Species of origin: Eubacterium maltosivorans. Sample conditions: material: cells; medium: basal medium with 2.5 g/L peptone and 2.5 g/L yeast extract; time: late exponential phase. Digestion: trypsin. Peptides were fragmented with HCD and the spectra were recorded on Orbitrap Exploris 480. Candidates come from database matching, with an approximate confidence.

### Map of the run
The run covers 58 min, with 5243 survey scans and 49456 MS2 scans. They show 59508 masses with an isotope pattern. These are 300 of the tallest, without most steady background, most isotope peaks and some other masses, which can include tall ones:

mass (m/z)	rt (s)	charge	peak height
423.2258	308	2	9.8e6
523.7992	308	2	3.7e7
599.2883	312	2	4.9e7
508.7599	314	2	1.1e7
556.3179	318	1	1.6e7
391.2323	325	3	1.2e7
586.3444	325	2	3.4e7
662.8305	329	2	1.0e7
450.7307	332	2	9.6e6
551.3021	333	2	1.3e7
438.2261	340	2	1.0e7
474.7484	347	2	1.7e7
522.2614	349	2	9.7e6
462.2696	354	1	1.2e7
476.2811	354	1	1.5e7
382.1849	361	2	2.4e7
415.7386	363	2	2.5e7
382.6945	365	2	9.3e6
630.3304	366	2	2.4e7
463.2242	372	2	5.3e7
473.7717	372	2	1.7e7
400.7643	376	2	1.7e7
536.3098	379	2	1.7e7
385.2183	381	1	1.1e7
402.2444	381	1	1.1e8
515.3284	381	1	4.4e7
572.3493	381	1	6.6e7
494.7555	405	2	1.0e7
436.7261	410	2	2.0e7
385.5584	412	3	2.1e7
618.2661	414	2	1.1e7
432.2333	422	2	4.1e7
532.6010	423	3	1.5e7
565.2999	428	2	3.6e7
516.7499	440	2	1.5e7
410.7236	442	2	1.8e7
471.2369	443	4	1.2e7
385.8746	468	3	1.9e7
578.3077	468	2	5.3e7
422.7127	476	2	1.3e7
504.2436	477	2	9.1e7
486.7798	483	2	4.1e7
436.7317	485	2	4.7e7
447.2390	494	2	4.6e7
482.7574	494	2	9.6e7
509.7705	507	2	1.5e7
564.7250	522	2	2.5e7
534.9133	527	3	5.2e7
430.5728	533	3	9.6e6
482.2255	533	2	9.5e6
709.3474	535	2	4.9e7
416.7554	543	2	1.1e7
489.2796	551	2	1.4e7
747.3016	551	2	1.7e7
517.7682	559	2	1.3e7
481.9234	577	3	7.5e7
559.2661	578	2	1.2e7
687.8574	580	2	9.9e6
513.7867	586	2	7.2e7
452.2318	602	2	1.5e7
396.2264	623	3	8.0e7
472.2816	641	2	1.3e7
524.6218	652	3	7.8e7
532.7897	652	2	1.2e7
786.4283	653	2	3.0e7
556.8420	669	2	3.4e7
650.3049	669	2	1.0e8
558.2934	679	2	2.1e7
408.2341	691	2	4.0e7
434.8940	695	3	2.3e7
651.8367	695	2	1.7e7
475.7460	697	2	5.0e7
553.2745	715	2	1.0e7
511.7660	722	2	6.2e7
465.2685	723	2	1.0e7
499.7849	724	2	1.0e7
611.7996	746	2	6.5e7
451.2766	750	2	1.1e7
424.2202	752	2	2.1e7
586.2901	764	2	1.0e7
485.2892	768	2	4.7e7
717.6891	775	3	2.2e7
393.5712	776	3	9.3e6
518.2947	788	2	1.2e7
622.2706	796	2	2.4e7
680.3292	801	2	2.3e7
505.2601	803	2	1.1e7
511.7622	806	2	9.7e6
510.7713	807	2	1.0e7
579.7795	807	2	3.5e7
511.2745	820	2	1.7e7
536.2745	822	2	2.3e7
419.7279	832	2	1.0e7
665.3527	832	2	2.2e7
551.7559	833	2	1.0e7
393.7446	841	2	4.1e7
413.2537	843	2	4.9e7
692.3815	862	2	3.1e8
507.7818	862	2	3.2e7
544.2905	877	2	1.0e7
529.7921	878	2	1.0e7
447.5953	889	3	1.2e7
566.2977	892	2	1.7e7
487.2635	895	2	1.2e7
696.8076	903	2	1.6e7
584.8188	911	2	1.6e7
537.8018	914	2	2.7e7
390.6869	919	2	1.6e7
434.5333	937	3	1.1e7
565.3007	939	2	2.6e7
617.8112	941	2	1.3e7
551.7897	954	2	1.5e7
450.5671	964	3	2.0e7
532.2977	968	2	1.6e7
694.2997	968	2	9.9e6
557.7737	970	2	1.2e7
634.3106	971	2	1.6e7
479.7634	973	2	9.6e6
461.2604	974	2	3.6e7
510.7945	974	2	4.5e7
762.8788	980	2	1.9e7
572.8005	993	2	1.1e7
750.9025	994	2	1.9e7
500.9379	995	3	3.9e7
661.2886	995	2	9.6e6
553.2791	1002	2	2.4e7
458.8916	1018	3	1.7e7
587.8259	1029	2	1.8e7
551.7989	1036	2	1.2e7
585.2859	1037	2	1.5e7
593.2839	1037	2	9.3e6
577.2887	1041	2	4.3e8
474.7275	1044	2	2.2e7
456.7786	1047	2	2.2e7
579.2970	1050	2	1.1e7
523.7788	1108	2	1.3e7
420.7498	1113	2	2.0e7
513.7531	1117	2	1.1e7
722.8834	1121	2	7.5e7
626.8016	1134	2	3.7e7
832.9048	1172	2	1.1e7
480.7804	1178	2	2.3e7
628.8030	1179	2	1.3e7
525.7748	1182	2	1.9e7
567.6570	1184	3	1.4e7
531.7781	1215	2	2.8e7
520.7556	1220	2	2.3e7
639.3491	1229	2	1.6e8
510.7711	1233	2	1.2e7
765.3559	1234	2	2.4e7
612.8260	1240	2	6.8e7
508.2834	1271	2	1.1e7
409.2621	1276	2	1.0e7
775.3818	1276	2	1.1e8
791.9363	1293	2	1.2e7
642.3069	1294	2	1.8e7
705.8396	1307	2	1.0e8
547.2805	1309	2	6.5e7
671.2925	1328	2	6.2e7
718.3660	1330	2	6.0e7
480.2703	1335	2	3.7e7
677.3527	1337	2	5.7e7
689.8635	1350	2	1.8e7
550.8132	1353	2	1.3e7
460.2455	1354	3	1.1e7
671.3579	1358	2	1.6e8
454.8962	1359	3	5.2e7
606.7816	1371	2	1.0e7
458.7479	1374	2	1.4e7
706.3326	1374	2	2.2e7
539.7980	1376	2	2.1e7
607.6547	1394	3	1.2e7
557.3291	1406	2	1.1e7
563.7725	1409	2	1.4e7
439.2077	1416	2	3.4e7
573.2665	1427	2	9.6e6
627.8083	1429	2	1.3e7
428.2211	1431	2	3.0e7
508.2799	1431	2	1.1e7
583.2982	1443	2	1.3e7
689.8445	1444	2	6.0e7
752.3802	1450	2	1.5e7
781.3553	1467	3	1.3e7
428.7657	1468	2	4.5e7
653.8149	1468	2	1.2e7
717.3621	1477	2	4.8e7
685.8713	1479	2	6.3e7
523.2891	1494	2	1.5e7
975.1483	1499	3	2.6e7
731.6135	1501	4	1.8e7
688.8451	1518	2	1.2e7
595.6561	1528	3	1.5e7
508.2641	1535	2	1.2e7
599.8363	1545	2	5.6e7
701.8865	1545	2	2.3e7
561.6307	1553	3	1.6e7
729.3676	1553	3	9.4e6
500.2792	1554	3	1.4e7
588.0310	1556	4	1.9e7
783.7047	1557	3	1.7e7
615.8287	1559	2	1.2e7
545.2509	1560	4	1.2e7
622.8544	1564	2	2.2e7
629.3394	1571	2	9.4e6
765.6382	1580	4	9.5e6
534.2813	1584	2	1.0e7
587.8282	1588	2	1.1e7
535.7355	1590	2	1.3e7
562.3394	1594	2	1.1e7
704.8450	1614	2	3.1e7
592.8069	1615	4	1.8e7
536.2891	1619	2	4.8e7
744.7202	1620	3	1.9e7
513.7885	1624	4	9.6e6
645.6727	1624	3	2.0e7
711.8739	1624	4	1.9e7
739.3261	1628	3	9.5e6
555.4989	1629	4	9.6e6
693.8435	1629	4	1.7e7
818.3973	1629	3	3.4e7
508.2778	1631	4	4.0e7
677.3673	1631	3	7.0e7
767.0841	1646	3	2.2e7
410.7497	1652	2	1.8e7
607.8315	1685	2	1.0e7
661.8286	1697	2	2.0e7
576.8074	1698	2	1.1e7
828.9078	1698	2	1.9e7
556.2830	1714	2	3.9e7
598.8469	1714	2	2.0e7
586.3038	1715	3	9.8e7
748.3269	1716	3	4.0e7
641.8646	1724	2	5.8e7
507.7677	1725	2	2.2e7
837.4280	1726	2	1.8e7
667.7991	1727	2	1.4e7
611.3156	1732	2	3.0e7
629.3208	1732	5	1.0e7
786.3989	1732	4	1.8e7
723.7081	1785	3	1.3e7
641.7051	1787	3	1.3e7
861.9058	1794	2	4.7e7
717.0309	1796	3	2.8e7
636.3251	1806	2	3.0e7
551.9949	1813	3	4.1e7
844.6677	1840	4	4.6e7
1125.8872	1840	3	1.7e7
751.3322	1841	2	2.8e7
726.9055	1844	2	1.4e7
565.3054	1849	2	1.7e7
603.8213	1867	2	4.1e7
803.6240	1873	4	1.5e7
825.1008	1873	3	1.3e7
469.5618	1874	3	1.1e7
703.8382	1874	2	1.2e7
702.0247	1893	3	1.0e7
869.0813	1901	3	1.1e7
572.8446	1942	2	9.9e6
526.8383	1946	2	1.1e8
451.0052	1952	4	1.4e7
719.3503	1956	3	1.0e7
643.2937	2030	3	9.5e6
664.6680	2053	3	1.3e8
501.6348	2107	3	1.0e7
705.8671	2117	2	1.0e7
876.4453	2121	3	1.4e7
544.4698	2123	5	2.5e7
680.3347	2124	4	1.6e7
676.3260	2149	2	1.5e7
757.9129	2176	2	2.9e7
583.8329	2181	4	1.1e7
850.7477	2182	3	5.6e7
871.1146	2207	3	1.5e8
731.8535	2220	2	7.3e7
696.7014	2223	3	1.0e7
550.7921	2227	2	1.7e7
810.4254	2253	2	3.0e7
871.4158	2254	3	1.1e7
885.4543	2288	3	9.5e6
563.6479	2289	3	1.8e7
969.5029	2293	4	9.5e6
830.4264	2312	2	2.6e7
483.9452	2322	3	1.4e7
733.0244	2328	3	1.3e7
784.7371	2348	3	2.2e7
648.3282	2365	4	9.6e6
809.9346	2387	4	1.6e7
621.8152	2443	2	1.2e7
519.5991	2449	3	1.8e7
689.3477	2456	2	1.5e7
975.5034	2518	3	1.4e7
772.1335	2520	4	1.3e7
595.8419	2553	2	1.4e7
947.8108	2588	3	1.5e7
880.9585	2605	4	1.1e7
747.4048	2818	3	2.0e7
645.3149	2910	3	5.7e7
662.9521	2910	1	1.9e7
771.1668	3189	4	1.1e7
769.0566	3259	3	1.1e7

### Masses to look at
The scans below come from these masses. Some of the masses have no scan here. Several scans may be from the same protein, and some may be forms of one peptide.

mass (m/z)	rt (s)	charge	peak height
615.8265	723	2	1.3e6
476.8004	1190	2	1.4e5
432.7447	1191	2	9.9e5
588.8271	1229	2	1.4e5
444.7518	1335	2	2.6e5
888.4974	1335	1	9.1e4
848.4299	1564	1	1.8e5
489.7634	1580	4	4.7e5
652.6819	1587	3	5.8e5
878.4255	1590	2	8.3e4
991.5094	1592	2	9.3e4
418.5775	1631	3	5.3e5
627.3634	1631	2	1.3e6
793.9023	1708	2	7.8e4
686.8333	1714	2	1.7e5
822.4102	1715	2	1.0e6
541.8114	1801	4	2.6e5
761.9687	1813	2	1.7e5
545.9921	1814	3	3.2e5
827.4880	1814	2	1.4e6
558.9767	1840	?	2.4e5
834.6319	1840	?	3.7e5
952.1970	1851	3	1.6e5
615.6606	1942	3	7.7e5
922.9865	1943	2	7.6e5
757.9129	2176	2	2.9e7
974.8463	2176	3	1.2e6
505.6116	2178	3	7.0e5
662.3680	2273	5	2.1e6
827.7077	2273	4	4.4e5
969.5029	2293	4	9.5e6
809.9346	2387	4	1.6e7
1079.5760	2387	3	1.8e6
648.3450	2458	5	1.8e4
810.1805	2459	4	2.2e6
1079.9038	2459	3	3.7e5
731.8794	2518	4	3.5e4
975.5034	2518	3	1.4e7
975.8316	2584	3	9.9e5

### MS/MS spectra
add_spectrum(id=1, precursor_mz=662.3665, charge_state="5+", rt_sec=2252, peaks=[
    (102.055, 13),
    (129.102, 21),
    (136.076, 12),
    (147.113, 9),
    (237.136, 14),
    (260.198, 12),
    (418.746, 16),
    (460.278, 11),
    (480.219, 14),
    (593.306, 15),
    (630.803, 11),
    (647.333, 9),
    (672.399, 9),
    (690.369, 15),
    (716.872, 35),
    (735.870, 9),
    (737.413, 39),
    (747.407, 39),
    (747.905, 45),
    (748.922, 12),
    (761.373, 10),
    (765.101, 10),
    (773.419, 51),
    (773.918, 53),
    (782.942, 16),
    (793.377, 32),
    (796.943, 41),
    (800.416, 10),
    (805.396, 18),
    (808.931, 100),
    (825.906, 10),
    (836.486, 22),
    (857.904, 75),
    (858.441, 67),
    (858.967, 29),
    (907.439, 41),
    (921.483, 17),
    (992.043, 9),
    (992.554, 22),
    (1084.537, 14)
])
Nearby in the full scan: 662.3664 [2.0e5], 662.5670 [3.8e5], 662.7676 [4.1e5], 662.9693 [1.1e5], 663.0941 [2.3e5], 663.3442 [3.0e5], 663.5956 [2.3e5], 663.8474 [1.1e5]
Possible peptides: {"HVENITQVYKLPAVVAINRFPLDTEAELK": 0.99}
Source protein: Formate--tetrahydrofolate ligase (fhs, A0A4P9C900)
Ion assignments:
- 102.055: immonium E
- 129.102: y1-18
- 136.076: immonium Y
- 147.113: y1
- 237.136: b2
- 260.198: y2
- 460.278: y4
- 480.219: b4
- 593.306: b5
- 690.369: y6
- 716.872: y12^2+
- 747.407: b13^2+
- 747.905: b13^2+ isotope
- 765.101: b20^3+
- 773.419: y13^2+
- 773.918: y13^2+ isotope
- 796.943: b14^2+
- 800.416: y14-17^2+
- 805.396: y7
- 808.931: y14^2+
- 921.483: b8
- 992.043: y18^2+
- 1084.537: b9

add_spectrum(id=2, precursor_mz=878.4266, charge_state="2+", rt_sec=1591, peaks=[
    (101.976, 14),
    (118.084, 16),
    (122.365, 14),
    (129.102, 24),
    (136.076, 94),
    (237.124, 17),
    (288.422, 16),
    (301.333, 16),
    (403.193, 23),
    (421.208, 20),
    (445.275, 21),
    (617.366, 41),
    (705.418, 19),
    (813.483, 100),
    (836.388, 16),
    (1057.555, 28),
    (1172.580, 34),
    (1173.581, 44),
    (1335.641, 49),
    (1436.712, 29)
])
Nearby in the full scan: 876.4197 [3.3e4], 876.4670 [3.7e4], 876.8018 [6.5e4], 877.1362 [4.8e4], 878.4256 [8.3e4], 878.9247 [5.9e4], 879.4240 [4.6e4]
Possible peptides: {"VGYTYDDEPVTAGQLK": 0.90}
Source protein: Formate--tetrahydrofolate ligase (fhs, A0A4P9C900)
Ion assignments:
- 129.102: a2
- 136.076: immonium Y
- 403.193: b4-18
- 421.208: b4
- 445.275: y4
- 617.366: y6
- 813.483: y8
- 1057.555: y10
- 1172.580: y11
- 1173.581: y11 isotope
- 1335.641: y12

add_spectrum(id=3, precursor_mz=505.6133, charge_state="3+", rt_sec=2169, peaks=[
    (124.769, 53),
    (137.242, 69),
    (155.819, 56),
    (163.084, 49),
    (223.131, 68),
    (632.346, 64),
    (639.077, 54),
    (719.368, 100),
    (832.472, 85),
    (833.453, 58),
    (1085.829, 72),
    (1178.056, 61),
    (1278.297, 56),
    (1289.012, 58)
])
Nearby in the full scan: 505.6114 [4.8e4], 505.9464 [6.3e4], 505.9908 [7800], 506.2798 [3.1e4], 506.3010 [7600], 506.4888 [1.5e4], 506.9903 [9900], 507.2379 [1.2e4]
Possible peptides: {"ELGVNVALSEVWAK": 0.60}
Source protein: Formate--tetrahydrofolate ligase (fhs, A0A4P9C900), if the peptide is right
Ion assignments:
- 632.346: y5
- 719.368: y6
- 832.472: y7

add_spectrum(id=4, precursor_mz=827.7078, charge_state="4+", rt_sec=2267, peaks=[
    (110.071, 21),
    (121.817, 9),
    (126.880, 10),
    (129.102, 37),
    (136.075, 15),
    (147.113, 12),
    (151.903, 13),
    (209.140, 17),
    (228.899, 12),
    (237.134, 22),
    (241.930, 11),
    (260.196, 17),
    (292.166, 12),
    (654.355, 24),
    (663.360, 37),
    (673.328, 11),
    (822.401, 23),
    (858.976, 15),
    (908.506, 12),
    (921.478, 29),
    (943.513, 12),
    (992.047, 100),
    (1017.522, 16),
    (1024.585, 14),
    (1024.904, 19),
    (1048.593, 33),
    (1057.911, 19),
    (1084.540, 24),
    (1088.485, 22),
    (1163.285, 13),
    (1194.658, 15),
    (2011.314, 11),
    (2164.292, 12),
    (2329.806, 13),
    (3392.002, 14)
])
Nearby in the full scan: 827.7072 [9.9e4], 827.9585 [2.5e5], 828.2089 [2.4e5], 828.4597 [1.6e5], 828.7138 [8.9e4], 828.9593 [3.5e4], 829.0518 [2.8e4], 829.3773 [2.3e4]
Same neutral mass as scan 1, in a different charge state and at about the same time. Shared peaks include that scan's b2, b8, b9, y1, y2 and y18^2+.
Possible peptides: {"HVENITQVYKLPAVVAINRFPLDTEAELK": 0.90}
Source protein: Formate--tetrahydrofolate ligase (fhs, A0A4P9C900)
Ion assignments:
- 110.071: immonium H
- 129.102: y1-18
- 136.075: immonium Y
- 147.113: y1
- 209.140: a2
- 237.134: b2
- 260.196: y2
- 292.166: int. YK
- 654.355: b11-18^2+
- 663.360: b11^2+
- 673.328: y6-17
- 822.401: b7
- 921.478: b8
- 943.513: y17^2+
- 992.047: y18^2+
- 1048.593: y19^2+
- 1084.540: b9

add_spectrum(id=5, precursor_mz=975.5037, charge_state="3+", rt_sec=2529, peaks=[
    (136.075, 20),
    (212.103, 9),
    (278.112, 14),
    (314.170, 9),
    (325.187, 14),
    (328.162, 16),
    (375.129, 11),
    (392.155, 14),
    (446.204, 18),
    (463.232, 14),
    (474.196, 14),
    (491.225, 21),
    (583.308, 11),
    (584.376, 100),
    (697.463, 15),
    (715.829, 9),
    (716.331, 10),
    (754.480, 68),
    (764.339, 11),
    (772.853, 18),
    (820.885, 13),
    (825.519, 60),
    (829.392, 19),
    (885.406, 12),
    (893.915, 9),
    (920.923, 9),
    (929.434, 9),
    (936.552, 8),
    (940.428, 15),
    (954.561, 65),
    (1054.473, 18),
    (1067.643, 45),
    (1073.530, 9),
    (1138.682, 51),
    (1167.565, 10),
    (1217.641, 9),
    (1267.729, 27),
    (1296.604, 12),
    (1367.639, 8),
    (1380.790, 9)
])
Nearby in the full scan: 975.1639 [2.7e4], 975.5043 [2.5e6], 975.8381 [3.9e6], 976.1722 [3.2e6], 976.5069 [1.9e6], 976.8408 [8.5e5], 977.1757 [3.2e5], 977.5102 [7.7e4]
Possible peptides: {"YNGGVPKDELNNENLEALEAGLPNLLK": 0.99}
Source protein: Formate--tetrahydrofolate ligase (fhs, A0A4P9C900)
Ion assignments:
- 136.075: immonium Y
- 212.103: int. PN
- 278.112: b2
- 314.170: int. LEA
- 325.187: int. LPN
- 328.162: int. NGGV
- 375.129: b4-17
- 392.155: b4
- 463.232: a5
- 474.196: b5-17
- 491.225: b5
- 583.308: int. PKDEL
- 584.376: y5
- 697.463: y6
- 715.829: b13^2+
- 716.331: b13^2+ isotope
- 754.480: y7
- 764.339: b14-17^2+
- 772.853: b14^2+
- 820.885: b15-17^2+
- 825.519: y8
- 829.392: b15^2+
- 885.406: b16-17^2+
- 893.915: b16^2+
- 920.923: b17-17^2+
- 929.434: b17^2+
- 936.552: y9-18
- 954.561: y9
- 1067.643: y10
- 1073.530: b10
- 1138.682: y11
- 1217.641: y22^2+
- 1267.729: y12

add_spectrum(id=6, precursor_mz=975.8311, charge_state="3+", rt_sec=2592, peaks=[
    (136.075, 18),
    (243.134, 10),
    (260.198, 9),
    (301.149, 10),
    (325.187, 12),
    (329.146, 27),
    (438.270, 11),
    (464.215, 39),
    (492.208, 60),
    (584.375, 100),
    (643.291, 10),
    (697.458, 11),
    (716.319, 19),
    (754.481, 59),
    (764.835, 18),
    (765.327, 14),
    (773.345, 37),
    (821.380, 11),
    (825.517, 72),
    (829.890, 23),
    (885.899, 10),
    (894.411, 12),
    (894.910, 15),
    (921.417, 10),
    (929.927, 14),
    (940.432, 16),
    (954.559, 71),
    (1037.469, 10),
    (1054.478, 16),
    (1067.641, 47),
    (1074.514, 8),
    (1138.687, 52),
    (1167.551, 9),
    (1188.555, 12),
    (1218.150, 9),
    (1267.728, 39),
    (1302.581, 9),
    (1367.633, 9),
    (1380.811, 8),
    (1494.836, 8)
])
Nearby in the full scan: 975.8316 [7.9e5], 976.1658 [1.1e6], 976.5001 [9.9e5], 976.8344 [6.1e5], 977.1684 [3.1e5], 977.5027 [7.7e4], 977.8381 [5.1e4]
Compared with scan 5, this peptide measures about 0.98 Da heavier. Shared peaks include scan 5's y5, y6, y7, y8, y9, y10, y11 and y12. Shifted by that mass, divided by the ion's charge: that scan's b5 to 492.208, b10 to 1074.514, b13^2+ to 716.319, b14^2+ to 773.345, b15^2+ to 829.890.
Possible peptides: {"YN[+0.9840]GGVPKDELNNENLEALEAGLPNLLK": 0.95}
Source protein: Formate--tetrahydrofolate ligase (fhs, A0A4P9C900)
Ion assignments:
- 136.075: immonium Y
- 243.134: int. EL
- 260.198: y2
- 325.187: int. LPN
- 329.146: int. N[+0.9840]GGV
- 438.270: int. LPNL
- 464.215: a5
- 492.208: b5
- 584.375: y5
- 643.291: b12-17^2+
- 697.458: y6
- 716.319: b13^2+
- 754.481: y7
- 764.835: b14-17^2+
- 773.345: b14^2+
- 821.380: b15-17^2+
- 825.517: y8
- 829.890: b15^2+
- 885.899: b16-17^2+
- 894.411: b16^2+
- 894.910: b16^2+ isotope
- 921.417: b17-17^2+
- 929.927: b17^2+
- 954.559: y9
- 1067.641: y10
- 1074.514: b10
- 1138.687: y11
- 1188.555: b11
- 1267.728: y12
- 1302.581: b12
- 1380.811: y13
- 1494.836: y14

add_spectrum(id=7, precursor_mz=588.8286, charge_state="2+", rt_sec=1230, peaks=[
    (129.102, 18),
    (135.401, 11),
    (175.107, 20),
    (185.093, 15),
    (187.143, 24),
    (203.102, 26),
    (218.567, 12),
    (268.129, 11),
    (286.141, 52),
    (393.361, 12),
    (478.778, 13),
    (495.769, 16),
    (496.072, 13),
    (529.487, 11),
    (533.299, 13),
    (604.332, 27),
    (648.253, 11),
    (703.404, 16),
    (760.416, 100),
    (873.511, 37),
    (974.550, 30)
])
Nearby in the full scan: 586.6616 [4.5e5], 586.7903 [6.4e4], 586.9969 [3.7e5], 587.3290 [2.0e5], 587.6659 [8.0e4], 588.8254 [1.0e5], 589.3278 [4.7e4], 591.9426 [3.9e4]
Possible peptides: {"TTTIGVADALSK": 0.99}
Source protein: Formate--tetrahydrofolate ligase (fhs, A0A4P9C900)
Ion assignments:
- 129.102: y1-18
- 175.107: a2
- 185.093: b2-18
- 203.102: b2
- 286.141: b3-18
- 478.778: y10-18^2+
- 533.299: y5
- 604.332: y6
- 703.404: y7
- 760.416: y8
- 873.511: y9
- 974.550: y10

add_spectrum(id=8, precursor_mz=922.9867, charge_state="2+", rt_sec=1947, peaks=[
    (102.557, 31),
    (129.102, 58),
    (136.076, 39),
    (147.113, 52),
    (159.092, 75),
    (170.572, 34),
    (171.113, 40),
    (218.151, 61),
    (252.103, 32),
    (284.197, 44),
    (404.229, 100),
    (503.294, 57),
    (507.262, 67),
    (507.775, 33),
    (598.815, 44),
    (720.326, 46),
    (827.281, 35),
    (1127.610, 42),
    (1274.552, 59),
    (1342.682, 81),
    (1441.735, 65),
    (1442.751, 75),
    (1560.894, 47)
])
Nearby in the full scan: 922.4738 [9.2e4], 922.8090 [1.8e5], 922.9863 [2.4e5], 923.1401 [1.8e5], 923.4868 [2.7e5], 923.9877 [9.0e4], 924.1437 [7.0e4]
Possible peptides: {"C[+71.0371]RELGVNVALSEVWAK": 0.35}
Source protein: Formate--tetrahydrofolate ligase (fhs, A0A4P9C900), if the peptide is right
Ion assignments:
- 129.102: y1-18
- 147.113: y1
- 159.092: immonium W
- 171.113: int. LG
- 218.151: y2
- 284.197: int. VAL
- 404.229: y3
- 503.294: y4
- 507.262: b9^2+
- 598.815: b11-17^2+
- 1342.682: b12
- 1441.735: b13

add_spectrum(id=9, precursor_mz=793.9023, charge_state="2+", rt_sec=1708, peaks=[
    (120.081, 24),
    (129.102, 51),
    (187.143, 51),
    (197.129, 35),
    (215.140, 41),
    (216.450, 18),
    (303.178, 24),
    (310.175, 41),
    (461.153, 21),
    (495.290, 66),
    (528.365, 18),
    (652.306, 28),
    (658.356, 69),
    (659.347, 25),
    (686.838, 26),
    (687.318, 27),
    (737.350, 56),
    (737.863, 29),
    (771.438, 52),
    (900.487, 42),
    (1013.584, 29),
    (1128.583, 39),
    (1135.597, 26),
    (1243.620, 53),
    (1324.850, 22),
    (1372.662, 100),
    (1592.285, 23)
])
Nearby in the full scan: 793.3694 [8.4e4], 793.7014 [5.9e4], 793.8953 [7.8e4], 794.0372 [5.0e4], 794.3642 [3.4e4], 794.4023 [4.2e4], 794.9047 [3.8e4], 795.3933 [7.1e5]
Possible peptides: {"LTEDDLELYGKYK": 0.99}
Source protein: Formate--tetrahydrofolate ligase (fhs, A0A4P9C900)
Ion assignments:
- 129.102: y1-18
- 187.143: a2
- 197.129: b2-18
- 215.140: b2
- 310.175: y2
- 461.153: int. TEDD
- 495.290: y4
- 658.356: y5
- 686.838: y11^2+
- 687.318: b6
- 737.350: y12^2+
- 771.438: y6
- 900.487: y7
- 1013.584: y8
- 1128.583: y9
- 1243.620: y10
- 1372.662: y11

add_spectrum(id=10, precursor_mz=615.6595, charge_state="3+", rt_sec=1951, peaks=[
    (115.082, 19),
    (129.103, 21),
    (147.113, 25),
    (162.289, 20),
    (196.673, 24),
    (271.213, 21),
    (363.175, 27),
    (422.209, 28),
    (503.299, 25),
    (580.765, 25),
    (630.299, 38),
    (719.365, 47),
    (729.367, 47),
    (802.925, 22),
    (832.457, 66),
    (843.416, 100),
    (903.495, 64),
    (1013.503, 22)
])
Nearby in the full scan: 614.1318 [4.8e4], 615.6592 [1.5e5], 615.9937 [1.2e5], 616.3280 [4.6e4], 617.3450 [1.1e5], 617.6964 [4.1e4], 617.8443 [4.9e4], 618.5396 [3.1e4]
Possible peptides: {"C[+71.0371]RELGVNVALSEVWAK": 0.70}
Source protein: Formate--tetrahydrofolate ligase (fhs, A0A4P9C900), if the peptide is right
Ion assignments:
- 129.103: y1-18
- 147.113: y1
- 422.209: b7^2+
- 503.299: y4
- 630.299: b5
- 719.365: y6
- 729.367: b6
- 832.457: y7
- 843.416: b7
- 903.495: y8
- 1013.503: b9

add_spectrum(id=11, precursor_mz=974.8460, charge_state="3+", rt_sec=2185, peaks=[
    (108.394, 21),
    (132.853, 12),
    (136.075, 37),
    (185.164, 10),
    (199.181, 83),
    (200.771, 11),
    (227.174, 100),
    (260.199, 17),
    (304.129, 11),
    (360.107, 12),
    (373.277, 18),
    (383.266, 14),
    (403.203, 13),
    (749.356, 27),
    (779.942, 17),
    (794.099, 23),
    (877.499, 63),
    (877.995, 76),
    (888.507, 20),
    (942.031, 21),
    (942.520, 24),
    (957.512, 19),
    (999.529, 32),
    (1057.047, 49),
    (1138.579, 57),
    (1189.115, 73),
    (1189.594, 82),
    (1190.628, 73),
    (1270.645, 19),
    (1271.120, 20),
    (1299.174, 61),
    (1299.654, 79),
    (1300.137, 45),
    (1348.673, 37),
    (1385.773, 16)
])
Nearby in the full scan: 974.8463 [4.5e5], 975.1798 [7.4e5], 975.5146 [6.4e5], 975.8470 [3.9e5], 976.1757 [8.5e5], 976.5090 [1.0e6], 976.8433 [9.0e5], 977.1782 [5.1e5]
Possible peptides: {"IIVGYTYDDEPVTAGQLKANGAMAALLK": 0.90}
Source protein: Formate--tetrahydrofolate ligase (fhs, A0A4P9C900)
Ion assignments:
- 136.075: immonium Y
- 199.181: a2
- 227.174: b2
- 260.199: y2
- 373.277: y3
- 383.266: b4
- 877.499: y18^2+
- 877.995: y18^2+ isotope
- 888.507: y9
- 942.031: y19^2+
- 942.520: y10-17
- 999.529: y20^2+
- 1057.047: y21^2+
- 1138.579: y22^2+
- 1189.115: y23^2+
- 1270.645: y24^2+
- 1299.174: y25^2+
- 1348.673: y26^2+
- 1385.773: y14

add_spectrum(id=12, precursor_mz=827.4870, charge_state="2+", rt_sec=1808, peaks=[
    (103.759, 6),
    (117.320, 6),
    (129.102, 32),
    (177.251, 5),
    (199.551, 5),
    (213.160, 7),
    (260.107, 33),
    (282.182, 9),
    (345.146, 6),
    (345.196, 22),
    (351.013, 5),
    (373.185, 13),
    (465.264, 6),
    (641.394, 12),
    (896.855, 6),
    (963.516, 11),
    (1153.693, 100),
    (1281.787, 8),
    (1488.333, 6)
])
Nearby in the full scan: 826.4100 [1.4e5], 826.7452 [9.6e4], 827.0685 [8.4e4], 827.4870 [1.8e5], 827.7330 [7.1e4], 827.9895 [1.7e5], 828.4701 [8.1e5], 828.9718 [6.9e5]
Possible peptides: {"MAGLKPDAVIIVATVR": 0.60}
Source protein: Formate--tetrahydrofolate ligase (fhs, A0A4P9C900), if the peptide is right
Ion assignments:
- 213.160: int. VI
- 260.107: b3
- 345.196: a4
- 373.185: b4
- 641.394: y12^2+
- 1153.693: y11
- 1281.787: y12

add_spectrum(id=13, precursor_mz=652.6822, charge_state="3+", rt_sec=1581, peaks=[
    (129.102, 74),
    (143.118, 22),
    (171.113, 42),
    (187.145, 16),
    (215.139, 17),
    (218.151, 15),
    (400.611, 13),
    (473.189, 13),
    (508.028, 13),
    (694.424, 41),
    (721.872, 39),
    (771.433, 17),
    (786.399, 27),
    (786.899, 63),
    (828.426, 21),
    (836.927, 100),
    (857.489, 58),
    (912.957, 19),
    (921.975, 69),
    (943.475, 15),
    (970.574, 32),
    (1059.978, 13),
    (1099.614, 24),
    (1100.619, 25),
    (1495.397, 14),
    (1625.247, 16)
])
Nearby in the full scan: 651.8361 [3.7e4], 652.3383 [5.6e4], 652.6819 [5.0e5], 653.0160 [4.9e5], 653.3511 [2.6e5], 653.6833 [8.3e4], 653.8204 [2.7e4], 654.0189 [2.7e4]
Possible peptides: {"LGLTEDDLELYGKYKAK": 0.99}
Source protein: Formate--tetrahydrofolate ligase (fhs, A0A4P9C900)
Ion assignments:
- 129.102: y1-18
- 143.118: a2
- 171.113: b2
- 187.145: int. LT-28
- 215.139: int. LT
- 218.151: y2
- 473.189: int. EDDL
- 694.424: y6
- 721.872: y12^2+
- 786.399: y13^2+
- 836.927: y14^2+
- 857.489: y7
- 921.975: y16^2+
- 970.574: y8
- 1099.614: y9
- 1100.619: y9 isotope

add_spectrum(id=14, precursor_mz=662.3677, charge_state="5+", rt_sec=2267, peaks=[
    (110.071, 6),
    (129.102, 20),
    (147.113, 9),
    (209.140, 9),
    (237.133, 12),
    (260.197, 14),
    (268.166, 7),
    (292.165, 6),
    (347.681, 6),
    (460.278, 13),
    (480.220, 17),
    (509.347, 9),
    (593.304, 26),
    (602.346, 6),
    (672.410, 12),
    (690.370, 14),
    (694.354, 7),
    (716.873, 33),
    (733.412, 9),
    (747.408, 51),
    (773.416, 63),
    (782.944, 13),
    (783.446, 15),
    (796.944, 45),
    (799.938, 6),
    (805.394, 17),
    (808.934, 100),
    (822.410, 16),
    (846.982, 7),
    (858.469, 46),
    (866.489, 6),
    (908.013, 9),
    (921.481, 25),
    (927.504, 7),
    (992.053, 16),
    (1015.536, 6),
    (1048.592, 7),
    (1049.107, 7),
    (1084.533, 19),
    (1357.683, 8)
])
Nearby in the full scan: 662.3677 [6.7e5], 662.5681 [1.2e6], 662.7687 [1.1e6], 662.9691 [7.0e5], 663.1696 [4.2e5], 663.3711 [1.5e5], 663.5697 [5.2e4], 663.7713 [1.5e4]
Same neutral mass as scan 4, in a different charge state and at about the same time. Shared peaks include scan 4's b2, b7, b8, b9, y1, y2, y18^2+ and y19^2+.
Possible peptides: {"HVENITQVYKLPAVVAINRFPLDTEAELK": 0.99}
Source protein: Formate--tetrahydrofolate ligase (fhs, A0A4P9C900)
Ion assignments:
- 110.071: immonium H
- 129.102: y1-18
- 147.113: y1
- 209.140: a2
- 237.133: b2
- 260.197: y2
- 268.166: int. PAV
- 292.165: int. YK
- 347.681: b6^2+
- 460.278: y4
- 480.220: b4
- 593.304: b5
- 690.370: y6
- 694.354: b6
- 716.873: y12^2+
- 747.408: b13^2+
- 773.416: y13^2+
- 796.944: b14^2+
- 799.938: y14-18^2+
- 805.394: y7
- 808.934: y14^2+
- 822.410: b7
- 858.469: y15^2+
- 908.013: y16^2+
- 921.481: b8
- 992.053: y18^2+
- 1015.536: y9
- 1048.592: y19^2+
- 1084.533: b9

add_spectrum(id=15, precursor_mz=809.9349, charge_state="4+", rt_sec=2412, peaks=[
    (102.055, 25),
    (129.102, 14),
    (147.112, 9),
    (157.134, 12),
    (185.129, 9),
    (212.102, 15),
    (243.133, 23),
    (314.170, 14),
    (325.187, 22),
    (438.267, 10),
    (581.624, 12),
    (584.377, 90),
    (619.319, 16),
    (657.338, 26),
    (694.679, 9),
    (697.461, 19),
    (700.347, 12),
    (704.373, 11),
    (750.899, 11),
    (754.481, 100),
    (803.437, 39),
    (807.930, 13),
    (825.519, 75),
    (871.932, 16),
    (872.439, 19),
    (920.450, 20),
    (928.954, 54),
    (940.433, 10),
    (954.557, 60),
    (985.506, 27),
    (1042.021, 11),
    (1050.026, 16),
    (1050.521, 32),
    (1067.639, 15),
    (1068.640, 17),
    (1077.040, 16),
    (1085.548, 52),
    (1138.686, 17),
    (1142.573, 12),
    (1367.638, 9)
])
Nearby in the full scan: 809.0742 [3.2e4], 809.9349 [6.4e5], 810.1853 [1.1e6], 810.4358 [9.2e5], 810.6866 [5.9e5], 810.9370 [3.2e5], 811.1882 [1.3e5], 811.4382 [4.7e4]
Compared with scan 5, this peptide measures about 312.22 Da heavier. Recurring here: that scan's y5, y6, y7, y8, y9, y10 and y11. Shifted by that mass, divided by the ion's charge: that scan's b4 to 704.373 (b7 here), b5 to 803.437 (b8 here), b13^2+ to 871.932 (b16^2+ here), b14^2+ to 928.954 (b17^2+ here), b15^2+ to 985.506 (b18^2+ here).
Possible peptides: {"ALKYNGGVPKDELNNENLEALEAGLPNLLK": 0.90}
Source protein: Formate--tetrahydrofolate ligase (fhs, A0A4P9C900)
Ion assignments:
- 102.055: immonium E
- 129.102: y1-18
- 147.112: y1
- 157.134: a2
- 185.129: b2
- 212.102: int. PN
- 243.133: int. EL
- 314.170: int. LEA
- 325.187: int. LPN
- 581.624: b16^3+
- 584.377: y5
- 657.338: b18^3+
- 697.461: y6
- 700.347: b19^3+
- 704.373: b7
- 754.481: y7
- 803.437: b8
- 825.519: y8
- 871.932: b16^2+
- 872.439: b16^2+ isotope
- 920.450: b17-17^2+
- 928.954: b17^2+
- 954.557: y9
- 985.506: b18^2+
- 1050.026: b19^2+
- 1050.521: b19^2+ isotope
- 1067.639: y10
- 1068.640: y10 isotope
- 1077.040: b20-17^2+
- 1085.548: b20^2+
- 1138.686: y11

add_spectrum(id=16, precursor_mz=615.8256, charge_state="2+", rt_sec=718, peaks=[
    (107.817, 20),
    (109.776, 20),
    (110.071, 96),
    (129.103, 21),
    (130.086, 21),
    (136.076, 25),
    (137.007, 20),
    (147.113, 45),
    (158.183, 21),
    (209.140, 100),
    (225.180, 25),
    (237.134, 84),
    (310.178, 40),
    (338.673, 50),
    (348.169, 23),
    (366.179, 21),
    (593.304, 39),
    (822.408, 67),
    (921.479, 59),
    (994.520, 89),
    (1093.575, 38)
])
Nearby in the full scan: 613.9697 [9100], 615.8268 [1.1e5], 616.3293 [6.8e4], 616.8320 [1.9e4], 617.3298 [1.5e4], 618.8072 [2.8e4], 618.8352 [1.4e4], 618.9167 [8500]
Relative to scan 1, this peptide measures about 2077.16 Da lighter. The peaks in common include that scan's b2, b5, b8 and y1.
Possible peptides: {"HVENITQVYK": 0.99}
Source protein: Formate--tetrahydrofolate ligase (fhs, A0A4P9C900)
Ion assignments:
- 110.071: immonium H
- 129.103: y1-18
- 130.086: y1-17
- 136.076: immonium Y
- 147.113: y1
- 209.140: a2
- 237.134: b2
- 310.178: y2
- 338.673: b6-18^2+
- 348.169: b3-18
- 366.179: b3
- 593.304: b5
- 822.408: b7
- 921.479: b8
- 994.520: y8

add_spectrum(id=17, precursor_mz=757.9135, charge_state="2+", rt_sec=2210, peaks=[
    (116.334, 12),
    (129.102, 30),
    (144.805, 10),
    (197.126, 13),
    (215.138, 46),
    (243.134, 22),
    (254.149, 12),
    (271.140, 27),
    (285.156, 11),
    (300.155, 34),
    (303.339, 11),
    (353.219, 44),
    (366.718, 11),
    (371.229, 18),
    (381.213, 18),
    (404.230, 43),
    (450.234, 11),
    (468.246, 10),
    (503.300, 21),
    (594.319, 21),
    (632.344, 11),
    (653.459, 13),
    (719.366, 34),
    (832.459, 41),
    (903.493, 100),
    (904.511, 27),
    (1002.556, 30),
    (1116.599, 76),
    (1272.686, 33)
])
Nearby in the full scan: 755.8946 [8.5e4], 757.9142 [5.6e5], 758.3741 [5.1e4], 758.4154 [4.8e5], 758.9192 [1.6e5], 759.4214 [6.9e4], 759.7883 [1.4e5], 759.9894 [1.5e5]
Possible peptides: {"ELGVNVALSEVWAK": 0.99}
Source protein: Formate--tetrahydrofolate ligase (fhs, A0A4P9C900)
Ion assignments:
- 129.102: y1-18
- 215.138: a2
- 243.134: b2
- 271.140: int. GVN
- 285.156: int. NVA
- 300.155: b3
- 371.229: int. VALS
- 381.213: b4-18
- 404.230: y3
- 503.300: y4
- 594.319: b6-18
- 632.344: y5
- 719.366: y6
- 832.459: y7
- 903.493: y8
- 1002.556: y9
- 1116.599: y10
- 1272.686: y12

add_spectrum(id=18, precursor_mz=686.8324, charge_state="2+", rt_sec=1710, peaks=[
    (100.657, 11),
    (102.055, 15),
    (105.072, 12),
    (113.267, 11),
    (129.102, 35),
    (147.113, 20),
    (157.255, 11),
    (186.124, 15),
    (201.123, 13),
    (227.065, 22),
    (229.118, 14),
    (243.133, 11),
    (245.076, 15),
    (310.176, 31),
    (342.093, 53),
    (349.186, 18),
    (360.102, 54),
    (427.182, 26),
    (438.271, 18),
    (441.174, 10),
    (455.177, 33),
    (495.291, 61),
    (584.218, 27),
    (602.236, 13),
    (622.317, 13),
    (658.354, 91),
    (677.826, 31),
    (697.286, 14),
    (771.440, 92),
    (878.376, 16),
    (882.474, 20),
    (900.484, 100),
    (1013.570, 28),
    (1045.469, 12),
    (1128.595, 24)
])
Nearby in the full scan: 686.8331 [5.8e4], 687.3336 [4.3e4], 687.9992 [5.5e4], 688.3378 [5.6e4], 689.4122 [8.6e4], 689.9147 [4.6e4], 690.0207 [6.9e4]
Against scan 9, the neutral mass is about 214.14 Da lighter. Recurring here: scan 9's y2, y4, y5, y6, y7, y8 and y9.
Possible peptides: {"EDDLELYGKYK": 0.99}
Source protein: Formate--tetrahydrofolate ligase (fhs, A0A4P9C900)
Ion assignments:
- 102.055: a1
- 129.102: y1-18
- 147.113: y1
- 186.124: int. GK
- 201.123: int. DL-28
- 227.065: b2-18
- 229.118: int. DL
- 243.133: int. LE
- 245.076: b2
- 310.176: y2
- 342.093: b3-18
- 349.186: int. YGK
- 360.102: b3
- 438.271: y3
- 455.177: b4-18
- 495.291: y4
- 584.218: b5-18
- 602.236: b5
- 622.317: y10^2+
- 658.354: y5
- 677.826: precursor-18^2+
- 771.440: y6
- 878.376: b7
- 882.474: y7-18
- 900.484: y7
- 1013.570: y8
- 1045.469: b9-18
- 1128.595: y9

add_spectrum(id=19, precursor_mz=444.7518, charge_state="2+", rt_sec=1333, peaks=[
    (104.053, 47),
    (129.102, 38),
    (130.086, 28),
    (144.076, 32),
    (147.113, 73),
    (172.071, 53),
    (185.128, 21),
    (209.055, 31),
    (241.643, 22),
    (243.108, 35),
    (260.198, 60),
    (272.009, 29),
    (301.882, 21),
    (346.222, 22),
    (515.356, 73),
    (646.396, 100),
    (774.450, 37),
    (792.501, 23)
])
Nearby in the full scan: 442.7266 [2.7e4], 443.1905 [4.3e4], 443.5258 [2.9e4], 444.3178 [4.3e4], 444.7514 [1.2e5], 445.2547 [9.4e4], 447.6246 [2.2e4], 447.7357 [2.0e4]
Possible peptides: {"NGAMAALLK": 0.99}
Source protein: Formate--tetrahydrofolate ligase (fhs, A0A4P9C900)
Ion assignments:
- 104.053: immonium M
- 129.102: y1-18
- 130.086: y1-17
- 144.076: a2
- 147.113: y1
- 172.071: b2
- 185.128: int. AL
- 243.108: b3
- 260.198: y2
- 515.356: y5
- 646.396: y6
- 774.450: y8

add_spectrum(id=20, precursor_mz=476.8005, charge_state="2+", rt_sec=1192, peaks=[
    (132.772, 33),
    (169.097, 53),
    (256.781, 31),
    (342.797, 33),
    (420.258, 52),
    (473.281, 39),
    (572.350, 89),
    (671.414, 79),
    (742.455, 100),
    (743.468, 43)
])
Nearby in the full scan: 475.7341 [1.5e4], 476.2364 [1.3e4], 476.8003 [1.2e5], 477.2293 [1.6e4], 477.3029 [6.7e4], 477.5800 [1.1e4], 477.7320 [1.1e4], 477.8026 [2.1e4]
Possible peptides: {"LPAVVAINR": 0.99}
Source protein: Formate--tetrahydrofolate ligase (fhs, A0A4P9C900)
Ion assignments:
- 169.097: int. PA
- 420.258: y8^2+
- 473.281: y4
- 572.350: y5
- 671.414: y6
- 742.455: y7

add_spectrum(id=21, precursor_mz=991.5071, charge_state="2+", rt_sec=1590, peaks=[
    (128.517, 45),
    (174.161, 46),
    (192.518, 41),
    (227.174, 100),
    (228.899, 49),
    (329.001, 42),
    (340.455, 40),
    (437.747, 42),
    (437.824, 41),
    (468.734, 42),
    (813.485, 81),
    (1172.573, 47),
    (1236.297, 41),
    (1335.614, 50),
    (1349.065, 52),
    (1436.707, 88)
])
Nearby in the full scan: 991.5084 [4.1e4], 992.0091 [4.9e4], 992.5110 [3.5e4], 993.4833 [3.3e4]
Possible peptides: {"IIVGYTYDDEPVTAGQLK": 0.60}
Source protein: Formate--tetrahydrofolate ligase (fhs, A0A4P9C900), if the peptide is right
Ion assignments:
- 227.174: b2
- 813.485: y8
- 1172.573: y11
- 1436.707: y13

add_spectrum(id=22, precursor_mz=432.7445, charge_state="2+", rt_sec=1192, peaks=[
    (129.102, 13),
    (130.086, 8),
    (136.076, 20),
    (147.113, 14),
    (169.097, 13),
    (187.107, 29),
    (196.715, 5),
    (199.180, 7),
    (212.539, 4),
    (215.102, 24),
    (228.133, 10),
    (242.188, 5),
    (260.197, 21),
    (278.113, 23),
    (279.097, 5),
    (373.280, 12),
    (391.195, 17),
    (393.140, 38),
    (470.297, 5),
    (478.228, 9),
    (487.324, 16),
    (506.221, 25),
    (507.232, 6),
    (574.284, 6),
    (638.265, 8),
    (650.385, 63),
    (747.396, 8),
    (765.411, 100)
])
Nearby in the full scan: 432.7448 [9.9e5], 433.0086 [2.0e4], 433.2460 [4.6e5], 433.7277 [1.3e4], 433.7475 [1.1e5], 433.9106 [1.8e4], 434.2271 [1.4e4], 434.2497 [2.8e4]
Possible peptides: {"VDYNLLK": 0.99}
Source protein: Formate--tetrahydrofolate ligase (fhs, A0A4P9C900)
Ion assignments:
- 129.102: y1-18
- 130.086: y1-17
- 136.076: immonium Y
- 147.113: y1
- 187.107: a2
- 215.102: b2
- 228.133: int. NL
- 260.197: y2
- 278.113: int. YN
- 279.097: int. DY
- 373.280: y3
- 391.195: int. YNL
- 393.140: int. DYN
- 470.297: y4-17
- 487.324: y4
- 506.221: int. DYNL
- 650.385: y5
- 747.396: y6-18
- 765.411: y6

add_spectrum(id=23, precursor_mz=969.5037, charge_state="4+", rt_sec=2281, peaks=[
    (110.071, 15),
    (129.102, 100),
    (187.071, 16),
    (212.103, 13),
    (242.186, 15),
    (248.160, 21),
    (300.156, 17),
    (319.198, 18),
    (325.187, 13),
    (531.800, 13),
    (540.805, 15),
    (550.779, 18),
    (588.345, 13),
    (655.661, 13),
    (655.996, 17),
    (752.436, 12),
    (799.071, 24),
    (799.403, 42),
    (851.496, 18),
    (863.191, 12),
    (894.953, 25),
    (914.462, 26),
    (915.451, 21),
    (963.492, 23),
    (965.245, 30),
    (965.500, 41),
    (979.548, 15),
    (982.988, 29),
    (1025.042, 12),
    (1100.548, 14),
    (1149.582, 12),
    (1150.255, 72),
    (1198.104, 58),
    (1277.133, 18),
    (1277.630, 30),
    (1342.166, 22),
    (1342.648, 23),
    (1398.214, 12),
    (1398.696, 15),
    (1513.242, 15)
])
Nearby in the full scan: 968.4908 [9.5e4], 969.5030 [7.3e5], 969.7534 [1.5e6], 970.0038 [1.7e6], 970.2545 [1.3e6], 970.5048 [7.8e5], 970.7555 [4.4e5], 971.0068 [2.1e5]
Possible peptides: {"DALKPNLVQTLEGTPSFVHGGPFANIAHGC[+71.0371]NSVIATK": 0.35}
Source protein: Formate--tetrahydrofolate ligase (fhs, A0A4P9C900), if the peptide is right
Ion assignments:
- 110.071: immonium H
- 129.102: y1-18
- 187.071: b2
- 212.103: int. PN
- 242.186: int. LK
- 248.160: y2
- 300.156: b3
- 319.198: y3
- 325.187: int. PNL
- 531.800: b10-18^2+
- 540.805: b10^2+
- 550.779: y10^2+
- 588.345: b11-18^2+
- 655.661: y19^3+
- 655.996: y19^3+ isotope
- 752.436: b7
- 799.071: y23^3+
- 799.403: y23^3+ isotope
- 851.496: b8
- 914.462: y18^2+
- 963.492: y9
- 965.245: precursor-17^4+
- 965.500: precursor-17^4+ isotope
- 979.548: b9
- 982.988: y19^2+
- 1100.548: y10
- 1149.582: y22^2+
- 1198.104: y23^2+
- 1277.133: y25^2+
- 1277.630: y25^2+ isotope
- 1398.214: y27^2+

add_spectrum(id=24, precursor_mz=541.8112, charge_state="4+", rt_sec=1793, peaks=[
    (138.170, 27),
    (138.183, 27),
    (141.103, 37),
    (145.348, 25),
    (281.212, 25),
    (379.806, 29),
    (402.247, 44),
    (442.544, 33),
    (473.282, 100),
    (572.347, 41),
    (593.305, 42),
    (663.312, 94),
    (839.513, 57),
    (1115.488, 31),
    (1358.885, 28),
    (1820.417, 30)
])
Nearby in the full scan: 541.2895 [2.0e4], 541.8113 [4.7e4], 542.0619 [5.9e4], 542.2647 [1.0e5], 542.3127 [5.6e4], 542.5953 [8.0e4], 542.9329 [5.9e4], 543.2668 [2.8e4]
Possible peptides: {"HVENITQVYKLPAVVAINR": 0.90}
Source protein: Formate--tetrahydrofolate ligase (fhs, A0A4P9C900)
Ion assignments:
- 402.247: y3
- 473.282: y4
- 572.347: y5
- 593.305: b5
- 839.513: y8

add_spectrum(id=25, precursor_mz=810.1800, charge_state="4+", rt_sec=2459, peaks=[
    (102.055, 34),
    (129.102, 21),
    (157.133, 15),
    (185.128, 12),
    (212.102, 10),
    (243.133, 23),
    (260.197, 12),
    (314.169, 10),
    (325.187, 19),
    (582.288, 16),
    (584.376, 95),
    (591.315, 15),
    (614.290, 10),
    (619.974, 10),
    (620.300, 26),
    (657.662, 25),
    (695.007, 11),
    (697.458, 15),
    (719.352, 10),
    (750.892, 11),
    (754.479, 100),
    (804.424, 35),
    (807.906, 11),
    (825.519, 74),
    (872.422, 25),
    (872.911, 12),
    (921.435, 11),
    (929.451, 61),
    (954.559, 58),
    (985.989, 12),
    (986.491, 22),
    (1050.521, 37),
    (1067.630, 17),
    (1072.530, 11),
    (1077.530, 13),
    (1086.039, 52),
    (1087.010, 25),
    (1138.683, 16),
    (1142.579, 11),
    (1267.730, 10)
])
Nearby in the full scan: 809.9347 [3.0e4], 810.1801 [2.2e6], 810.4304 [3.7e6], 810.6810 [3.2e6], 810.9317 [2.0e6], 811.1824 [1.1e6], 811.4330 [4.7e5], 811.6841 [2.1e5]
Relative to scan 15, the neutral mass is about 0.98 Da heavier. Shared peaks include that scan's b2, y5, y6, y7, y8, y9, y10 and y11. Moved by the same mass, divided by the ion's charge: scan 15's b8 to 804.424, b16^2+ to 872.422, b17^2+ to 929.451, b18^2+ to 985.989, b18^3+ to 657.662.
Possible peptides: {"ALKYN[+0.9840]GGVPKDELNNENLEALEAGLPNLLK": 0.95}
Source protein: Formate--tetrahydrofolate ligase (fhs, A0A4P9C900)
Ion assignments:
- 102.055: immonium E
- 129.102: y1-18
- 157.133: a2
- 185.128: b2
- 212.102: int. PN
- 243.133: int. EL
- 260.197: y2
- 314.169: int. LEA
- 325.187: int. LPN
- 584.376: y5
- 591.315: b5
- 619.974: b17^3+
- 657.662: b18^3+
- 697.458: y6
- 750.892: b14^2+
- 754.479: y7
- 804.424: b8
- 807.906: b15^2+
- 825.519: y8
- 872.422: b16^2+
- 929.451: b17^2+
- 954.559: y9
- 985.989: b18^2+
- 986.491: b18^2+ isotope
- 1050.521: b19^2+
- 1067.630: y10
- 1077.530: b20-17^2+
- 1086.039: b20^2+
- 1138.683: y11
- 1142.579: b21^2+
- 1267.730: y12

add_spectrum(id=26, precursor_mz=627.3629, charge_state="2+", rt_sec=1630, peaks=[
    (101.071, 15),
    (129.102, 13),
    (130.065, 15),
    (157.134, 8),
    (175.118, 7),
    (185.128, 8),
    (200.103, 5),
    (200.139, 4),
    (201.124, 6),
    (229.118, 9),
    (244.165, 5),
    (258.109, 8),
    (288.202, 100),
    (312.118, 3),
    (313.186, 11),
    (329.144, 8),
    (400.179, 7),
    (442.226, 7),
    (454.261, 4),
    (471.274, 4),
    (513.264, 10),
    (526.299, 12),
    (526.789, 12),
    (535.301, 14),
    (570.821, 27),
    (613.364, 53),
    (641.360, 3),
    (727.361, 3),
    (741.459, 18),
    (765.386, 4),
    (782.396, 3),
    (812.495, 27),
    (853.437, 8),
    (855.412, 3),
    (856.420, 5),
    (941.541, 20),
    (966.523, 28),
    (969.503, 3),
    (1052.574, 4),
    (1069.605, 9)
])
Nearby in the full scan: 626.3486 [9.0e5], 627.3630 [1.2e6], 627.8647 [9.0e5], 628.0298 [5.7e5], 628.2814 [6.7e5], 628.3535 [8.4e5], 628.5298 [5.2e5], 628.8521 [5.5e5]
Possible peptides: {"IAQEAKPLDIR": 0.99}
Source protein: Formate--tetrahydrofolate ligase (fhs, A0A4P9C900)
Ion assignments:
- 101.071: immonium Q
- 157.134: a2
- 175.118: y1
- 185.128: b2
- 200.103: int. AQ
- 200.139: int. AK
- 201.124: int. LD-28
- 229.118: int. LD
- 258.109: int. QE
- 288.202: y2
- 313.186: b3
- 329.144: int. AQE
- 400.179: int. AQEA
- 442.226: b4
- 471.274: y8^2+
- 513.264: b5
- 526.299: y9-18^2+
- 526.789: y9-17^2+
- 535.301: y9^2+
- 570.821: y10^2+
- 613.364: y5
- 641.360: b6
- 741.459: y6
- 812.495: y7
- 941.541: y8
- 966.523: b9
- 1052.574: y9-17
- 1069.605: y9

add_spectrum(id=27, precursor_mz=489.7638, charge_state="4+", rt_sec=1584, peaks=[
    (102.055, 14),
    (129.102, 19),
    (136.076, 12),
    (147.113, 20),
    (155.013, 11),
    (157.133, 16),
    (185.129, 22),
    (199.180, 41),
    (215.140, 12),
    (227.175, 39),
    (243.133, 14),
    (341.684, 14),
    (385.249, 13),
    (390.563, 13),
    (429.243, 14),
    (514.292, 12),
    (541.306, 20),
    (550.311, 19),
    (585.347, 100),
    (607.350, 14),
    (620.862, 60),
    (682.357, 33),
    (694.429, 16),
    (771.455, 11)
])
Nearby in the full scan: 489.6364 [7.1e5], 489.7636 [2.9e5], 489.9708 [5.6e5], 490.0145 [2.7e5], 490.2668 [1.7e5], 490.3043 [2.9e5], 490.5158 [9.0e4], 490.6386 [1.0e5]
Possible peptides: {"LGLTEDDLELYGKYKAK": 0.90}
Source protein: Formate--tetrahydrofolate ligase (fhs, A0A4P9C900)
Ion assignments:
- 102.055: immonium E
- 129.102: y1-18
- 136.076: immonium Y
- 147.113: y1
- 385.249: b4
- 429.243: y7^2+
- 514.292: b5
- 541.306: y9-18^2+
- 550.311: y9^2+
- 694.429: y6

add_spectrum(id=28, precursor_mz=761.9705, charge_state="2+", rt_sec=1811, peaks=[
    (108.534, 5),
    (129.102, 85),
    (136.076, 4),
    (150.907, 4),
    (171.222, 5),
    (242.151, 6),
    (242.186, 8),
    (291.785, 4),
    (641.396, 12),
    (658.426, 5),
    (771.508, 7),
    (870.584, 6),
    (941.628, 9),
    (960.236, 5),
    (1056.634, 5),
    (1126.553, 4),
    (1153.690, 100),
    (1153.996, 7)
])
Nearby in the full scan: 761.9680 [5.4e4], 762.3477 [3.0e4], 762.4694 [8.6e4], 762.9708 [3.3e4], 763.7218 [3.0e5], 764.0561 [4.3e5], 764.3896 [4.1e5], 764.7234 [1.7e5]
Possible peptides: {"AGLKPDAVIIVATVR": 0.99}
Source protein: Formate--tetrahydrofolate ligase (fhs, A0A4P9C900)
Ion assignments:
- 242.151: b3
- 242.186: int. LK
- 641.396: y12^2+
- 658.426: y6
- 771.508: y7
- 870.584: y8
- 941.628: y9
- 1056.634: y10
- 1153.690: y11

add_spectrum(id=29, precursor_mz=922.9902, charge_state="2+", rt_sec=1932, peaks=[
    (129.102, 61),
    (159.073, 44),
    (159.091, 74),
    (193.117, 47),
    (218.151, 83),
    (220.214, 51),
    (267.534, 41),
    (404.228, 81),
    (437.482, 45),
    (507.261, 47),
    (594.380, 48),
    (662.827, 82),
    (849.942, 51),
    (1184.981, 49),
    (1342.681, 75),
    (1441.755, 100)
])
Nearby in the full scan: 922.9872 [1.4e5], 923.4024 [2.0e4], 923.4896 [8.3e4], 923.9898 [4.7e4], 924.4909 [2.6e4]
Possible peptides: {"C[+71.0371]RELGVNVALSEVWAK": 0.35}
Source protein: Formate--tetrahydrofolate ligase (fhs, A0A4P9C900), if the peptide is right
Ion assignments:
- 129.102: y1-18
- 159.091: immonium W
- 218.151: y2
- 404.228: y3
- 507.261: b9^2+
- 662.827: b12-18^2+
- 849.942: b15^2+
- 1342.681: b12
- 1441.755: b13

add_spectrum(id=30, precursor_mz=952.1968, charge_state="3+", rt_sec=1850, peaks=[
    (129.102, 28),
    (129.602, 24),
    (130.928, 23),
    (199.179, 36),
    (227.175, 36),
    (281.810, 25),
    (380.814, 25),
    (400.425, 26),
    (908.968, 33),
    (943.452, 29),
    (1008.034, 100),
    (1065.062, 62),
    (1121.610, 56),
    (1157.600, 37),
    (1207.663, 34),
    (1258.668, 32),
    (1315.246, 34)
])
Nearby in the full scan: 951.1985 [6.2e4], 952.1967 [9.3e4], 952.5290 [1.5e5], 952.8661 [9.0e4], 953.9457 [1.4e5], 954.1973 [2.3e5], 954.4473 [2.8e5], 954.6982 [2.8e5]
Possible peptides: {"LILTTAINPTPAGEGKTTTTIGVADALSK": 0.60}
Source protein: Formate--tetrahydrofolate ligase (fhs, A0A4P9C900), if the peptide is right
Ion assignments:
- 129.102: y1-18
- 199.179: a2
- 227.175: b2
- 908.968: y19^2+
- 1008.034: y21^2+
- 1065.062: y22^2+
- 1121.610: y23^2+
- 1207.663: y25^2+

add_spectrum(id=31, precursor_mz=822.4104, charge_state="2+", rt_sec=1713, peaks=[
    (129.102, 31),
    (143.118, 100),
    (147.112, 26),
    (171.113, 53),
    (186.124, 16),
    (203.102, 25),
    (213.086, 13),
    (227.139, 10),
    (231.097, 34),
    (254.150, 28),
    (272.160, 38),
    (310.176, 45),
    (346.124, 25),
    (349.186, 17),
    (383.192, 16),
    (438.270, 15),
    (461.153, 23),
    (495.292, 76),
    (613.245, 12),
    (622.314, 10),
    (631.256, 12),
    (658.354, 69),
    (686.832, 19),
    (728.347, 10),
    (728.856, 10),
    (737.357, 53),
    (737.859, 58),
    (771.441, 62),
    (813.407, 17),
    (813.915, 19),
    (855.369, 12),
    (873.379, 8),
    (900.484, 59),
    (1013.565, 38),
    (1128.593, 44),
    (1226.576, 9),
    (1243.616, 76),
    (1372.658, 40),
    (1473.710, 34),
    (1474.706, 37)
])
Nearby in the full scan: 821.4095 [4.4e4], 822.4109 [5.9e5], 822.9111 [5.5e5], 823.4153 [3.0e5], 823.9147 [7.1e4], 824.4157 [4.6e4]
Against scan 9, this peptide measures about 57.02 Da heavier. The peaks in common include scan 9's y6, y7, y8, y9, y10, y11, y11^2+ and y12^2+. Shifted by that mass: that scan's b2 to 272.160 (b3 here).
Possible peptides: {"GLTEDDLELYGKYK": 0.99}
Source protein: Formate--tetrahydrofolate ligase (fhs, A0A4P9C900)
Ion assignments:
- 129.102: y1-18
- 143.118: a2
- 147.112: y1
- 171.113: b2
- 186.124: int. GK
- 203.102: int. TE-28
- 213.086: int. TE-18
- 231.097: int. TE
- 254.150: b3-18
- 272.160: b3
- 310.176: y2
- 346.124: int. TED
- 349.186: int. YGK
- 383.192: b4-18
- 438.270: y3
- 461.153: int. TEDD
- 495.292: y4
- 613.245: b6-18
- 622.314: y10^2+
- 631.256: b6
- 658.354: y5
- 686.832: y11^2+
- 728.347: y12-18^2+
- 737.357: y12^2+
- 737.859: y12^2+ isotope
- 771.441: y6
- 813.407: precursor-18^2+
- 813.915: precursor-18^2+ isotope
- 855.369: b8-18
- 873.379: b8
- 900.484: y7
- 1013.565: y8
- 1128.593: y9
- 1243.616: y10
- 1372.658: y11
- 1473.710: y12
- 1474.706: y12 isotope

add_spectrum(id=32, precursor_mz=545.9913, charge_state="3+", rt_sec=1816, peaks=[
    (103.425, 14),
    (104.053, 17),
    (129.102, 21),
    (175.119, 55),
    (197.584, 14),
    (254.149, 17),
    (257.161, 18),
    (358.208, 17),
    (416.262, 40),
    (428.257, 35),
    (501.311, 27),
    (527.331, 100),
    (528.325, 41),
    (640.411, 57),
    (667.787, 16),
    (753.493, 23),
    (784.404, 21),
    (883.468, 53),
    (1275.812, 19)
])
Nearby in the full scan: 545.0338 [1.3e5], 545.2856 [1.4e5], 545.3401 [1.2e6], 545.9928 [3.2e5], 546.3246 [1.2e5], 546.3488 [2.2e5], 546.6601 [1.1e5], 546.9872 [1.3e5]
Possible peptides: {"MAGLKPDAVIIVAT[-18.0106]VR": 0.40}
Source protein: Formate--tetrahydrofolate ligase (fhs, A0A4P9C900), if the peptide is right
Ion assignments:
- 104.053: immonium M
- 175.119: y1
- 254.149: int. VAT[-18.0106]
- 257.161: y2-17
- 428.257: y4
- 527.331: y5
- 640.411: y6
- 753.493: y7
- 784.404: b8
- 883.468: b9

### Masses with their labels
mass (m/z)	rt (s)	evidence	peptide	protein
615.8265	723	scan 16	HVENITQVYK	fhs
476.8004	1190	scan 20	LPAVVAINR	fhs
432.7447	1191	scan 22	VDYNLLK	fhs
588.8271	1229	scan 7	TTTIGVADALSK	fhs
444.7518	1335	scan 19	NGAMAALLK	fhs
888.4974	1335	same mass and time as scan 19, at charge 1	NGAMAALLK	fhs
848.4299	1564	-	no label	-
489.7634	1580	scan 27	LGLTEDDLELYGKYKAK	fhs
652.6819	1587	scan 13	LGLTEDDLELYGKYKAK	fhs
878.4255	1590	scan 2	VGYTYDDEPVTAGQLK	fhs
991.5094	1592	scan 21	IIVGYTYDDEPVTAGQLK (uncertain)	fhs, if the peptide is right
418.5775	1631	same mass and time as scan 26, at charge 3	IAQEAKPLDIR	fhs
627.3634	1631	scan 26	IAQEAKPLDIR	fhs
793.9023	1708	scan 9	LTEDDLELYGKYK	fhs
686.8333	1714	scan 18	EDDLELYGKYK	fhs
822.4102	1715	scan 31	GLTEDDLELYGKYK	fhs
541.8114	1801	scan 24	HVENITQVYKLPAVVAINR	fhs
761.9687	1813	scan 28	AGLKPDAVIIVATVR	fhs
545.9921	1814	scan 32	MAGLKPDAVIIVAT[-18.0106]VR (only a guess)	fhs, if the peptide is right
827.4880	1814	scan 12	MAGLKPDAVIIVATVR (uncertain)	fhs, if the peptide is right
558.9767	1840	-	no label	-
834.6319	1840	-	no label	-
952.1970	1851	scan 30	LILTTAINPTPAGEGKTTTTIGVADALSK (uncertain)	fhs, if the peptide is right
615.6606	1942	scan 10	C[+71.0371]RELGVNVALSEVWAK (uncertain)	fhs, if the peptide is right
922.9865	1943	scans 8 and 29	C[+71.0371]RELGVNVALSEVWAK (only a guess)	fhs, if the peptide is right
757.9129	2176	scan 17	ELGVNVALSEVWAK	fhs
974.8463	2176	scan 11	IIVGYTYDDEPVTAGQLKANGAMAALLK	fhs
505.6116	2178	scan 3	ELGVNVALSEVWAK (uncertain)	fhs, if the peptide is right
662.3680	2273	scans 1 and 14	HVENITQVYKLPAVVAINRFPLDTEAELK	fhs
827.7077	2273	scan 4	HVENITQVYKLPAVVAINRFPLDTEAELK	fhs
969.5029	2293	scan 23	DALKPNLVQTLEGTPSFVHGGPFANIAHGC[+71.0371]NSVIATK (only a guess)	fhs, if the peptide is right
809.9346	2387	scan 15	ALKYNGGVPKDELNNENLEALEAGLPNLLK	fhs
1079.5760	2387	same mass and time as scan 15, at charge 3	ALKYNGGVPKDELNNENLEALEAGLPNLLK	fhs
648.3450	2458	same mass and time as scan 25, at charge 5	ALKYN[+0.9840]GGVPKDELNNENLEALEAGLPNLLK	fhs
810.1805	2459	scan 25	ALKYN[+0.9840]GGVPKDELNNENLEALEAGLPNLLK	fhs
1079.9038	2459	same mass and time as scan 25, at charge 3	ALKYN[+0.9840]GGVPKDELNNENLEALEAGLPNLLK	fhs
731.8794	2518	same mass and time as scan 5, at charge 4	YNGGVPKDELNNENLEALEAGLPNLLK	fhs
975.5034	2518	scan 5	YNGGVPKDELNNENLEALEAGLPNLLK	fhs
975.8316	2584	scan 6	YN[+0.9840]GGVPKDELNNENLEALEAGLPNLLK	fhs

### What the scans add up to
- Scans 1, 2, 4, 5, 6, 7, 9, 11, 13, 14, 15, 16, 17, 18, 19, 20, 22, 24, 25, 26, 27, 28 and 31: 18 peptides of Formate--tetrahydrofolate ligase (fhs, A0A4P9C900). These scans cover residues 9-19, 25-48, 74-85, 223-250, 320-393 and 401-414 of its 559 residues. Scans 3, 8, 10, 12, 21, 23, 29, 30 and 32 may belong here too.